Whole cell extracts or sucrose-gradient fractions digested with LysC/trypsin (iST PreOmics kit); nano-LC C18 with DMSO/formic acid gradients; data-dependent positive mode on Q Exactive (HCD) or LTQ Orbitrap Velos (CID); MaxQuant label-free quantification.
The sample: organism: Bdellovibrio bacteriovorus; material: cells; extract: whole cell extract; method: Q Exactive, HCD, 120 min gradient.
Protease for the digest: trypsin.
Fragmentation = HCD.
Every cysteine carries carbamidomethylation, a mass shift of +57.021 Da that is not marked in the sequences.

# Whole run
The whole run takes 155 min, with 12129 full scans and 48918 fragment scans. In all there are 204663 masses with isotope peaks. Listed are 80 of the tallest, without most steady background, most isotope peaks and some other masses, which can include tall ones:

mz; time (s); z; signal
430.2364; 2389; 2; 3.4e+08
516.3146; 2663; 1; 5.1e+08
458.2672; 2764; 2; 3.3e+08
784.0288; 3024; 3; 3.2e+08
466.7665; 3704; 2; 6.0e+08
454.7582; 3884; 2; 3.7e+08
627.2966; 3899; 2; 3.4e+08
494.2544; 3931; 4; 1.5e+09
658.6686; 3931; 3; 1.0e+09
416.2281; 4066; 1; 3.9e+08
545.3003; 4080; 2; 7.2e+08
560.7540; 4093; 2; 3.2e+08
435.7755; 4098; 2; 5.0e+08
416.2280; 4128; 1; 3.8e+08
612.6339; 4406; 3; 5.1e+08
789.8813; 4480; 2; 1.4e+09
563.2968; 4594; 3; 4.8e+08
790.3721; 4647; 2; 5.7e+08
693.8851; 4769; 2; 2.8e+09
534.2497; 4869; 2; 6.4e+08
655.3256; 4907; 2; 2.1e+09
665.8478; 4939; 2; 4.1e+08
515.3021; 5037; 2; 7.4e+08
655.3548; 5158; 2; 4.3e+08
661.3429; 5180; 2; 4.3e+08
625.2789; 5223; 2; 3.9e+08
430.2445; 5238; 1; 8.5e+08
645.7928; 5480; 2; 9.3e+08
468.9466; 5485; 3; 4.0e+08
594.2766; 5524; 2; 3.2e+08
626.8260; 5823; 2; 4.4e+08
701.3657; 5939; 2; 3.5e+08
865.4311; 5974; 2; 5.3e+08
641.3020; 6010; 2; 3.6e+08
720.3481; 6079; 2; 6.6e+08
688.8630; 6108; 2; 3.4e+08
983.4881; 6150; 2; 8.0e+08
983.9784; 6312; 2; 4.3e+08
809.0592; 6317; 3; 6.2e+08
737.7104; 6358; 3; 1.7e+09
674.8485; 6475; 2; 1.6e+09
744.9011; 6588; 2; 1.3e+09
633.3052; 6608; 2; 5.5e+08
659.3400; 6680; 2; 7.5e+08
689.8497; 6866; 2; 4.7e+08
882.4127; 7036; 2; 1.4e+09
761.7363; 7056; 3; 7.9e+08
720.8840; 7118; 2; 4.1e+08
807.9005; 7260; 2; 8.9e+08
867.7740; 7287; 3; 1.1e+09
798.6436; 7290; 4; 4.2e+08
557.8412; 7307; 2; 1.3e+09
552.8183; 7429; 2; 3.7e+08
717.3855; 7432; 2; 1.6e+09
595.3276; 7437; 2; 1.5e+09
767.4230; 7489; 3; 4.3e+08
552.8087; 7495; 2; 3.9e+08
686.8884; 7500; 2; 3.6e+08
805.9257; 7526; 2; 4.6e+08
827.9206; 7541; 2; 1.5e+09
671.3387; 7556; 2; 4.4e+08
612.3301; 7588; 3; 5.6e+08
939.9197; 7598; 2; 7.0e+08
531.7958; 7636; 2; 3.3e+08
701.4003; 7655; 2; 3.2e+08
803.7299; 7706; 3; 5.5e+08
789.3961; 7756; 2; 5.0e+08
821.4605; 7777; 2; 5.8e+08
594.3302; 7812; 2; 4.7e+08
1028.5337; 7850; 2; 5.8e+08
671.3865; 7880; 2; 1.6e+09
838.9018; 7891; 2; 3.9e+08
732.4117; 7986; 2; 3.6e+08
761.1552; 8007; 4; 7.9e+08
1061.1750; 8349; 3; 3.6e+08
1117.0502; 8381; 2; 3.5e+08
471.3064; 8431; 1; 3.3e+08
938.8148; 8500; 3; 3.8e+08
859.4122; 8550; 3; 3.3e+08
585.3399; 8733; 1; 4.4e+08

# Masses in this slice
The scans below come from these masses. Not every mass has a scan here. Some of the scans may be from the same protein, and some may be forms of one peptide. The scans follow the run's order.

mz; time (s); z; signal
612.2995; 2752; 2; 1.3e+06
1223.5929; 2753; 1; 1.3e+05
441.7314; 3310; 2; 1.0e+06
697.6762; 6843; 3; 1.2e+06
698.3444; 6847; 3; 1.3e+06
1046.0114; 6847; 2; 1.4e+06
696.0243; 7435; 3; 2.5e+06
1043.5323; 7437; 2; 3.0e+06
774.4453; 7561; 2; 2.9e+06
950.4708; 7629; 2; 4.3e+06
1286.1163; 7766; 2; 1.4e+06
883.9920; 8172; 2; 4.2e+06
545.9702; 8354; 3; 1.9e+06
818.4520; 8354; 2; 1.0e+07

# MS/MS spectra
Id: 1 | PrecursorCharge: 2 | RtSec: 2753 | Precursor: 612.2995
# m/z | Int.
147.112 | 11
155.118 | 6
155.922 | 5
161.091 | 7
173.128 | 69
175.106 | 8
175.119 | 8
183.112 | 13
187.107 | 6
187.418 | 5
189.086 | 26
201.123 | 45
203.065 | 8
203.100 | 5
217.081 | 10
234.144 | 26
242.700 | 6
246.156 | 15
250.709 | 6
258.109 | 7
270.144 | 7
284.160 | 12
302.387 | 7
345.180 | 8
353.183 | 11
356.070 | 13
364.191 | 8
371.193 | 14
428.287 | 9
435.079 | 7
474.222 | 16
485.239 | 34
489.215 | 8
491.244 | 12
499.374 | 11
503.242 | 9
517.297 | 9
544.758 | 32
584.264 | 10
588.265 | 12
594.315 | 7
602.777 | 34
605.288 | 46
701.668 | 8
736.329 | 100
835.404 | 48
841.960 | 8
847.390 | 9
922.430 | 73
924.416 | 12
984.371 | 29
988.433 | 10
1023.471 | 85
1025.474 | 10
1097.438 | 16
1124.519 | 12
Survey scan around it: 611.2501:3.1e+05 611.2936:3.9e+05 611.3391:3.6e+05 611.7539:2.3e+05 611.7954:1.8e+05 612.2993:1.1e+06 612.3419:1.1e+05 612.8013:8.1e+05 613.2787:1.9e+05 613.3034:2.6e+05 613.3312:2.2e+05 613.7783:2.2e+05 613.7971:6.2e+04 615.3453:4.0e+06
Assignments:
  147.11 y1
  161.09 int. TS-28
  173.13 a2
  175.11 int. TT-28
  183.11 b2-18
  187.11 int. SV
  189.09 int. TS
  201.12 b2
  203.10 int. TT
  217.08 int. ES
  234.14 y2
  258.11 int. QE
  284.16 b3-18
  345.18 y3-18
  371.19 b4-18
  474.22 y4-17
  491.24 y4
  588.27 y5-17
  605.29 y5
  736.33 y6
  835.40 y7
  922.43 y8
  1023.47 y9
  1124.52 y10
Best candidate: VTTSVMNQESK
ID confidence: 99%
Alternatives: none

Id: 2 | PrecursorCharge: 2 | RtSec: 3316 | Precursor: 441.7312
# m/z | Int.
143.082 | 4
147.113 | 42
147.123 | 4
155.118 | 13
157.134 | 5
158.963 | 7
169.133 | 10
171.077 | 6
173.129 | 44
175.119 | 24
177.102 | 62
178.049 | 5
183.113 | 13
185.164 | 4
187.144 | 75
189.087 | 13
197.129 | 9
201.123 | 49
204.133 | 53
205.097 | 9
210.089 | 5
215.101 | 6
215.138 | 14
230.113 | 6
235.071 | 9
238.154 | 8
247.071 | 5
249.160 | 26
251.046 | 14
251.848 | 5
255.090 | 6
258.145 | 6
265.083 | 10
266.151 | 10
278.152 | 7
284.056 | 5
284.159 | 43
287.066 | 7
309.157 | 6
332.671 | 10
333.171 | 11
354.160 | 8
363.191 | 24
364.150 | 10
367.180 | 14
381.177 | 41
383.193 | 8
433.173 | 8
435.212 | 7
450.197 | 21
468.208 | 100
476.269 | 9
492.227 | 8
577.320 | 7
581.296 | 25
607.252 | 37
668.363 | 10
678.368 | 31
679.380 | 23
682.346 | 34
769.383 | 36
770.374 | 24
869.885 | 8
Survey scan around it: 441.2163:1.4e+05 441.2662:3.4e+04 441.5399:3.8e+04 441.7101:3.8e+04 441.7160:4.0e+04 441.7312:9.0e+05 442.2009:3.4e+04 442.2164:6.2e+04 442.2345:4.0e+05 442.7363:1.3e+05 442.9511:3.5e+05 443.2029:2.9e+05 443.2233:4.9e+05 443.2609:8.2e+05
Assignments:
  147.11 y1
  177.10 a2
  205.10 b2
  258.15 y2-18
  278.15 a3
  363.19 y3
  476.27 y4
  577.32 y5
  678.37 y6
Best candidate: GFTTISEK
ID confidence: 80%
Alternatives: none of these (confidence 20%)

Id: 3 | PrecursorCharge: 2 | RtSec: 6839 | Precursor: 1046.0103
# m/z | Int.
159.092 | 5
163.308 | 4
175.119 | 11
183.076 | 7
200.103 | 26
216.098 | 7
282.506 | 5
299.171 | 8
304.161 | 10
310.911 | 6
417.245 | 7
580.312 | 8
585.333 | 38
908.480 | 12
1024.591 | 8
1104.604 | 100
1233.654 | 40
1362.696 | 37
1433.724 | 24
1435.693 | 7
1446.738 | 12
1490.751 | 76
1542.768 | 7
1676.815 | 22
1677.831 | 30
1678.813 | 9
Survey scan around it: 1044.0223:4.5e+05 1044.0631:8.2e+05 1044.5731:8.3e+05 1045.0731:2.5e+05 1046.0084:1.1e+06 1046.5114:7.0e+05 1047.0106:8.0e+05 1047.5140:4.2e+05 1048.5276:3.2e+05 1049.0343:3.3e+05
Assignments:
  159.09 immonium W
  175.12 y1
  183.08 b2-17
  200.10 b2
  216.10 int. TN
  304.16 y2
  417.25 y3
  580.31 y4
  908.48 y7
  1104.60 y9
  1233.65 y10
  1362.70 y11
  1433.72 y12
  1490.75 y13
  1676.82 y14
  1677.83 y14 isotope
Best candidate: AQTNWGAEEPVSQLYIER
ID confidence: 99%
Alternatives: none

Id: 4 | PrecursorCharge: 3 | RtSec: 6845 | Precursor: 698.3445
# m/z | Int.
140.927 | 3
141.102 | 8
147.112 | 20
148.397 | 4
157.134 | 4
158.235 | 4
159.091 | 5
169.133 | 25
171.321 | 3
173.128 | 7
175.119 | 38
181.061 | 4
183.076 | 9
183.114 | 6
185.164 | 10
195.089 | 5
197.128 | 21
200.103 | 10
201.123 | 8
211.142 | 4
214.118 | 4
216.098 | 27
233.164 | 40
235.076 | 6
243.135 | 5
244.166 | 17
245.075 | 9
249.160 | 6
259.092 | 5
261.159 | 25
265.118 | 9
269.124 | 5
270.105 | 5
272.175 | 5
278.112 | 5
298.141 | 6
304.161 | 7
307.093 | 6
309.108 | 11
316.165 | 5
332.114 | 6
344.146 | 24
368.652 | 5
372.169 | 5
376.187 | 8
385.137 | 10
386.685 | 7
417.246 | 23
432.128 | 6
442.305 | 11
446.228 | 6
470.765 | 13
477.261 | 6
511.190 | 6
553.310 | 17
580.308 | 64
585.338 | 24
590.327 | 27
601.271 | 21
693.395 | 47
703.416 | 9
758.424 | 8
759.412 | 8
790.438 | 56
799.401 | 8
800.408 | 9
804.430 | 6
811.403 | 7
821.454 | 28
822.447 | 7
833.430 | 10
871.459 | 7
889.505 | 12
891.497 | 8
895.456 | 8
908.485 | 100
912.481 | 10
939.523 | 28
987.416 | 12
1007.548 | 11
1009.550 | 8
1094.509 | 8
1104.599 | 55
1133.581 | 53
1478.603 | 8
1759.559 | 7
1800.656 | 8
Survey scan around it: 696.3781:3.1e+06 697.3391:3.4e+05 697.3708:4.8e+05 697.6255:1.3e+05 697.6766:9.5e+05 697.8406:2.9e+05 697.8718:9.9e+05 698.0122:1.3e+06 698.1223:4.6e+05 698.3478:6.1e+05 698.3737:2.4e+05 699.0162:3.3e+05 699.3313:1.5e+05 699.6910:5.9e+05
Assignments:
  159.09 immonium W
  175.12 y1
  183.08 b2-17
  200.10 b2
  304.16 y2
  417.25 y3
  446.23 y7-17^2+
  580.31 y4
  601.27 b5
  693.40 y5
  804.43 y6-17
  821.45 y6
  908.49 y7
  987.42 b9
  1007.55 y8
  1104.60 y9
Best candidate: AQTNWGAEEPVSQLYIER at M+2
ID confidence: 99%
Alternatives: none

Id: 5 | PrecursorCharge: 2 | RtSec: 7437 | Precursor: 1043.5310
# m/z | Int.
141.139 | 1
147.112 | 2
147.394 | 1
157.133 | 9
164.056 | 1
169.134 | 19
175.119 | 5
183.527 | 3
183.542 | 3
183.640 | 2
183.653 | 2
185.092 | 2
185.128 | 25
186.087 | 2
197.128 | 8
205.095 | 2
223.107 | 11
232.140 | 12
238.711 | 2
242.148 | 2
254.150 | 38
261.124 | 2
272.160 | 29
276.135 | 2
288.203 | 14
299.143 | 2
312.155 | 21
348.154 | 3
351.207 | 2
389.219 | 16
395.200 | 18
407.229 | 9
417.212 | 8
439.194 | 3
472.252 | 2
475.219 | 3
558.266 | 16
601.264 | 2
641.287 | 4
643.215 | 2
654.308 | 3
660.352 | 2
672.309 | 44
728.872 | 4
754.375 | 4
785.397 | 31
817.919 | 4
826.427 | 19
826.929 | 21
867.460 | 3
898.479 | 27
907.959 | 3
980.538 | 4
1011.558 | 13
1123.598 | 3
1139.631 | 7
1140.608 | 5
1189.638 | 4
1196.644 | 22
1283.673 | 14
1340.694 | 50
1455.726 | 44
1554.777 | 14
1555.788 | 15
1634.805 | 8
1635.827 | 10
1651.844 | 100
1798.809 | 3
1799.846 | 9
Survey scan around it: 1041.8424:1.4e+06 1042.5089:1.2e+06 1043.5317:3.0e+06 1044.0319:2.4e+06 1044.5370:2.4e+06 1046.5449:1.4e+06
Assignments:
  157.13 a2
  169.13 int. PV-28
  175.12 y1
  185.13 b2
  186.09 int. GQ
  197.13 int. PV
  232.14 y2
  242.15 int. QL
  254.15 b3-18
  261.12 int. YP
  272.16 b3
  312.16 int. PVD
  348.15 int. SYP
  395.20 y3
  417.21 b4-18
  475.22 int. YPVD
  558.27 y4
  672.31 y5
  785.40 y6
  817.92 y15-17^2+
  826.43 y15^2+
  826.93 y15^2+ isotope
  898.48 y7
  907.96 y16^2+
  1011.56 y8
  1139.63 y9
  1196.64 y10
  1283.67 y11
  1340.69 y12
  1455.73 y13
  1554.78 y14
  1555.79 y14 isotope
  1634.81 y15-17
  1651.84 y15
Best candidate: IASYPVDGSGQLLINYYGR
ID confidence: 99%
Alternatives: none

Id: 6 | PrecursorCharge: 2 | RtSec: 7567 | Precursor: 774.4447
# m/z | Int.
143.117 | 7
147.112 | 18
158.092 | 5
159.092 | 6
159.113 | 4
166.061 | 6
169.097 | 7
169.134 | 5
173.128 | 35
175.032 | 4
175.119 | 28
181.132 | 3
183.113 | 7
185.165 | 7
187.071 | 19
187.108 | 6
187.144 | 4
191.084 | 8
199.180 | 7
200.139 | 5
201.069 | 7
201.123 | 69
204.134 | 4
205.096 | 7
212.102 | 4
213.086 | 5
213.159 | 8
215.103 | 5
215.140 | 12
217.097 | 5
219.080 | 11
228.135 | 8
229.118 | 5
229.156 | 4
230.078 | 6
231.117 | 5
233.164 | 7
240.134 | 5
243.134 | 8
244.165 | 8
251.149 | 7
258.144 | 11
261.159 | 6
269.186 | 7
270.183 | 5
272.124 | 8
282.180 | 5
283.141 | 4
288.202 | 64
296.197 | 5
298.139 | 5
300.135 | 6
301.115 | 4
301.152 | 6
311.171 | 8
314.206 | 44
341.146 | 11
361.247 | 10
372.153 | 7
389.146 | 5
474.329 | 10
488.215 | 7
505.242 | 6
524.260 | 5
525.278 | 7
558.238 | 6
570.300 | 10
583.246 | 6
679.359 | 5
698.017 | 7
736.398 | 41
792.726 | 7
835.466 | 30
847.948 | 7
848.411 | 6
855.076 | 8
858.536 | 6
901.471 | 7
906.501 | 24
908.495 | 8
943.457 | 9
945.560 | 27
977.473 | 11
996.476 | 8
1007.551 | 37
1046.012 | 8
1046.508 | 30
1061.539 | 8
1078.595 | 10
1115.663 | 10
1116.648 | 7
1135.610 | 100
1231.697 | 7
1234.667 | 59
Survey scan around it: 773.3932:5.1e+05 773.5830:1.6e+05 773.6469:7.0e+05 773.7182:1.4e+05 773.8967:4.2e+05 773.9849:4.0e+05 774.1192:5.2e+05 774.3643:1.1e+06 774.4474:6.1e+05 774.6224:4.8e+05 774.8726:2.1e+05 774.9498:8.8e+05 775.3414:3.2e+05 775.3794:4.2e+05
Assignments:
  158.09 y1-17
  173.13 a2
  175.12 y1
  183.11 b2-18
  185.17 int. IV-28
  201.12 b2
  213.16 int. IV
  228.14 int. VGA
  229.12 int. DL
  270.18 int. IVG
  288.20 y2
  296.20 b3-18
  301.15 int. GATA
  314.21 b3
  736.40 y6
  835.47 y7
  906.50 y8
  1007.55 y9
  1078.60 y10
  1135.61 y11
  1234.67 y12
Best candidate: SLIVGATAVGLYDLR
ID confidence: 99%
Alternatives: none

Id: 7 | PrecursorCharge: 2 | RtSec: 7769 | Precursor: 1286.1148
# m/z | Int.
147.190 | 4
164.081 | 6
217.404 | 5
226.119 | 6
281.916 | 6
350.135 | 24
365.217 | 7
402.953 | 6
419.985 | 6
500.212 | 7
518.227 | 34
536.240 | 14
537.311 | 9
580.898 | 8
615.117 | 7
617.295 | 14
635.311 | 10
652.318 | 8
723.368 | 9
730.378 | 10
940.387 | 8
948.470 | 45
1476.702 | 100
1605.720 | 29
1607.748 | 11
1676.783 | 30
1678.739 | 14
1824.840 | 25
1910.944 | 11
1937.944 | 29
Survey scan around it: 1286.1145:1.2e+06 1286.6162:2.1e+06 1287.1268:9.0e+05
Assignments:
  226.12 int. PQ
  350.14 int. SFD
  365.22 y3
  518.23 b5-18
  536.24 b5
  537.31 y5
  617.30 b6-18
  635.31 b6
  652.32 y6
  723.37 y7
  730.38 b7-18
  948.47 y9
  1476.70 y14
  1605.72 y15
  1676.78 y16
Best candidate: SVSFDVIFAEPETSNPQADTAFAK
ID confidence: 90%
Alternatives: none

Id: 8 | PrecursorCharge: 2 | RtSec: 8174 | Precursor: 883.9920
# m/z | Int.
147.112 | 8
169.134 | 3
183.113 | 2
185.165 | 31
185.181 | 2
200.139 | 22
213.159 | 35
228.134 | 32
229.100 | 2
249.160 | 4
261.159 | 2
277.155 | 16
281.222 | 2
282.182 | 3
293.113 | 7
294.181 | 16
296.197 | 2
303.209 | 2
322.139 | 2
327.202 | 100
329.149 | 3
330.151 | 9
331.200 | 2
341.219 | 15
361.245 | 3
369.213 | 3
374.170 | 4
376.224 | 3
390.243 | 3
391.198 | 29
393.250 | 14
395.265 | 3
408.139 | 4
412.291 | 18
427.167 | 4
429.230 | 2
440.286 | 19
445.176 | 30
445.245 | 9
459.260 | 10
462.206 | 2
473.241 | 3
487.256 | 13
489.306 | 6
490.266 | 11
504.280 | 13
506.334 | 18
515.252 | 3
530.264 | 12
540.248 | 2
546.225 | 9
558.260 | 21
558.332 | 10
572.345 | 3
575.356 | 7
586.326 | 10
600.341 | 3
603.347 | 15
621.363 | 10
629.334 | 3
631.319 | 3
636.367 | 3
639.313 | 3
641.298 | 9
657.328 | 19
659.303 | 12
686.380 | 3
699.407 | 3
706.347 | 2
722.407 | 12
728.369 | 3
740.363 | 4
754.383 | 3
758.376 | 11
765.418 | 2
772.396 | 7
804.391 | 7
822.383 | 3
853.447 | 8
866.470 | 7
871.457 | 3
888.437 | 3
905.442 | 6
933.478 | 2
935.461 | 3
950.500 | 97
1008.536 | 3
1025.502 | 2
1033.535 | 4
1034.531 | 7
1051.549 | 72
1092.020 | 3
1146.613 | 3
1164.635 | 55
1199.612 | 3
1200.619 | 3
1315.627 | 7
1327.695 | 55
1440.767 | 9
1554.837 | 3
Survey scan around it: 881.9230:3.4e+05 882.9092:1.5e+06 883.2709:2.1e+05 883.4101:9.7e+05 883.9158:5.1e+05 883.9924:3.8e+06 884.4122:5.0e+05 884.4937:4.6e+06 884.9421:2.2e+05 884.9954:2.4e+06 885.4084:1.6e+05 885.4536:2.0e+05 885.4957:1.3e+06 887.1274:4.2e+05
Assignments:
  147.11 y1
  185.17 a2
  200.14 int. LN-28
  213.16 b2
  228.13 int. LN
  229.10 int. PM
  277.16 y2-17
  294.18 y2
  327.20 b3
  330.15 int. TPM
  341.22 int. LNL
  376.22 y3-17
  391.20 int. NLY
  393.25 y3
  412.29 a4
  440.29 b4
  445.18 int. PMTD
  489.31 y4-17
  504.28 int. LNLY
  506.33 y4
  558.26 int. PMTDI
  575.36 a5
  586.33 b5-17
  603.35 b5
  621.36 y5
  657.33 int. PMTDIV
  699.41 b6-17
  722.41 y6
  853.45 y7
  933.48 y8-17
  950.50 y8
  1033.54 y9-18
  1034.53 y9-17
  1051.55 y9
  1146.61 b10
  1164.64 y10
  1327.70 y11
  1440.77 y12
Best candidate: VLNLYLTPMTDIVFK
ID confidence: 99%
Alternatives: none
Likely co-fragmented peptide: SAYEDFWTEFGATLK/2 at m/z 882.91, with b3 322.14, y3 361.25, y6 636.37, y7 765.42, y10 1199.61

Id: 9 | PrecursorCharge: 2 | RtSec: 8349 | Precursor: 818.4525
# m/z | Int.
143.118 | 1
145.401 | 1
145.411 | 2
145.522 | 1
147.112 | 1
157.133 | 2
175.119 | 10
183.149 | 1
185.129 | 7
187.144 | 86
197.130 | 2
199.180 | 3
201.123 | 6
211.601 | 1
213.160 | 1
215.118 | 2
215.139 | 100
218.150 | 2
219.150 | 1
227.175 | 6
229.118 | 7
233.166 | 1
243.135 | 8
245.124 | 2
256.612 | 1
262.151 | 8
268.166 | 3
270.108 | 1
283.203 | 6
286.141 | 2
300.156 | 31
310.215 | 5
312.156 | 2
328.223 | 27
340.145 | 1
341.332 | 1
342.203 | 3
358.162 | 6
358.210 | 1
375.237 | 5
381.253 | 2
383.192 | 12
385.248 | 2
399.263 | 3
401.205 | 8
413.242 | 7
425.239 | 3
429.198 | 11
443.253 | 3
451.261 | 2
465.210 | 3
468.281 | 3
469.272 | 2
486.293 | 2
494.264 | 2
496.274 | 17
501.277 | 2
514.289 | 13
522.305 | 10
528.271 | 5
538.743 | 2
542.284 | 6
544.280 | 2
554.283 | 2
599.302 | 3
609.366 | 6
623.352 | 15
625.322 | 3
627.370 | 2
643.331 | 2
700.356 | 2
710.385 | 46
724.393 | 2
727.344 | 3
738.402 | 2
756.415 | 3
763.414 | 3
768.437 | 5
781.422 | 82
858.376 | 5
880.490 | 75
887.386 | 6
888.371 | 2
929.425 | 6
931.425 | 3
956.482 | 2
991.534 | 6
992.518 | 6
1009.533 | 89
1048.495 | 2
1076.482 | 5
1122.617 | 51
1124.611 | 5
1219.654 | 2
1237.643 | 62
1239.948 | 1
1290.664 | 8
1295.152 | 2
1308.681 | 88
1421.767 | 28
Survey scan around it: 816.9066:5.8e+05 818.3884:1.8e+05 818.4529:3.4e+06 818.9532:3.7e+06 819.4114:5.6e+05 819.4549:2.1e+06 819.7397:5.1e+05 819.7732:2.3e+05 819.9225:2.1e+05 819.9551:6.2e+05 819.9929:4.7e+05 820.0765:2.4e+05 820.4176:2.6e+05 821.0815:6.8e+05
Assignments:
  157.13 int. IA-28
  175.12 y1
  185.13 int. IA
  187.14 a2
  197.13 b2-18
  199.18 int. LI-28
  201.12 int. LS
  215.14 b2
  227.18 int. LI
  229.12 int. DL
  243.14 int. LE
  245.12 y2-17
  262.15 y2
  300.16 int. IAD
  310.22 b3-18
  328.22 b3
  342.20 int. LEV
  358.16 int. DLE
  358.21 y3-17
  375.24 y3
  381.25 b4-18
  399.26 b4
  413.24 int. LIAD
  429.20 int. ADLE
  486.29 a5
  496.27 b5-18
  514.29 b5
  522.31 y4
  609.37 b6-18
  623.35 y5
  627.37 b6
  710.39 y6
  738.40 b7-18
  756.42 b7
  763.41 y7-18
  781.42 y7
  880.49 y8
  1009.53 y9
  1122.62 y10
  1237.64 y11
  1290.66 y12-18
  1308.68 y12
  1421.77 y13
Best candidate: TLIADLEVASTFLSR
ID confidence: 99%
Alternatives: none

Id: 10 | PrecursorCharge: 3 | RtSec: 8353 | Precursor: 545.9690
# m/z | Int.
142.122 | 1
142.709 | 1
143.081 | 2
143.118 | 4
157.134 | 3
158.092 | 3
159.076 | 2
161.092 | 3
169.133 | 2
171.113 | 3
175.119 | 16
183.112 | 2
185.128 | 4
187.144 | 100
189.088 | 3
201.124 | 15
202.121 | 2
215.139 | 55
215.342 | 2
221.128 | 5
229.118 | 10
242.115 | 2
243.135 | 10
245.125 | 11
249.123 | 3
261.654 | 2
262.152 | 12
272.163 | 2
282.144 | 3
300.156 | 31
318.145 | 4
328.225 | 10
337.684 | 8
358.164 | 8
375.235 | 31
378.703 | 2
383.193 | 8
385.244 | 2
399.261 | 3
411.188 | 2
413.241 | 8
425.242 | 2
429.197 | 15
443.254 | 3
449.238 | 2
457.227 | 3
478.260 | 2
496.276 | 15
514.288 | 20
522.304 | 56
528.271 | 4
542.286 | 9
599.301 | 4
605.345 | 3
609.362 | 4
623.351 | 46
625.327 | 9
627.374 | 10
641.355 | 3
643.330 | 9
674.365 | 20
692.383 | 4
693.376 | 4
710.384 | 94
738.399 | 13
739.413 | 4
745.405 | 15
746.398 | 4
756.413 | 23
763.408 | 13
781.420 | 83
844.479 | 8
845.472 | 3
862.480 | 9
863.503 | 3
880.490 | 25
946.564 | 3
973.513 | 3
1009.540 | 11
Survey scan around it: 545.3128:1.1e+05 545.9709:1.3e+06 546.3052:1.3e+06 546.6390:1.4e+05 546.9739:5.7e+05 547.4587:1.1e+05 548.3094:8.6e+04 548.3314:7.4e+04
Same neutral mass as scan 9, at another charge and at about the same time. Shared peaks include that scan's y2, y3, y4, y5, y6, y7, y8 and y9.
Assignments:
  143.12 int. VA-28
  157.13 int. IA-28
  158.09 y1-17
  159.08 int. AS
  161.09 int. ST-28
  171.11 int. VA
  175.12 y1
  183.11 int. LS-18
  185.13 int. IA
  187.14 a2
  189.09 int. ST
  201.12 int. LS
  215.14 b2
  221.13 int. TF-28
  229.12 int. DL
  243.14 int. LE
  245.13 y2-17
  249.12 int. TF
  261.65 y4^2+
  262.15 y2
  300.16 int. IAD
  328.23 b3
  358.16 int. DLE
  375.24 y3
  399.26 b4
  413.24 int. LIAD
  429.20 int. ADLE
  449.24 int. STFL
  457.23 int. DLEV
  496.28 b5-18
  514.29 b5
  522.30 y4
  605.35 y5-18
  609.36 b6-18
  623.35 y5
  627.37 b6
  710.38 y6
  738.40 b7-18
  756.41 b7
  763.41 y7-18
  781.42 y7
  862.48 y8-18
  880.49 y8
  1009.54 y9
Best candidate: TLIADLEVASTFLSR
ID confidence: 99%
Alternatives: none

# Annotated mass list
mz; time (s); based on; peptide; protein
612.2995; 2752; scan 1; VTTSVMNQESK; cyaK
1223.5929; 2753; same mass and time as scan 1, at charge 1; VTTSVMNQESK; cyaK
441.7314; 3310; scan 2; GFTTISEK (uncertain); cyaK, if the peptide is right
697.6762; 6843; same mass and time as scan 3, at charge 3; AQTNWGAEEPVSQLYIER; cyaK
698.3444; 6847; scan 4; AQTNWGAEEPVSQLYIER at M+2; cyaK
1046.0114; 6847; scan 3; AQTNWGAEEPVSQLYIER; cyaK
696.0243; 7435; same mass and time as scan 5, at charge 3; IASYPVDGSGQLLINYYGR; cyaK
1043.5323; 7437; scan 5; IASYPVDGSGQLLINYYGR; cyaK
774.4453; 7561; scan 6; SLIVGATAVGLYDLR; cyaK
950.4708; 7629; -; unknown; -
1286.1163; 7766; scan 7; SVSFDVIFAEPETSNPQADTAFAK; cyaK
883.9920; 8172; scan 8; VLNLYLTPMTDIVFK; cyaK
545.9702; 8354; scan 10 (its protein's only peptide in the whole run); TLIADLEVASTFLSR; Putative secreted protein (Q6MQJ5) (rests on one peptide)
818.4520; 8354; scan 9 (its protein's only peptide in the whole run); TLIADLEVASTFLSR; Putative secreted protein (Q6MQJ5) (rests on one peptide)

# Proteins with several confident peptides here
- Scans 1, 3, 4, 5, 6, 7 and 8: 6 peptides of Adenylate cyclase (cyaK, Q6MJX6). These scans cover residues 106-129, 393-411, 432-442, 461-475, 649-663 and 842-859 of its 881 residues. Scan 2 may belong here too.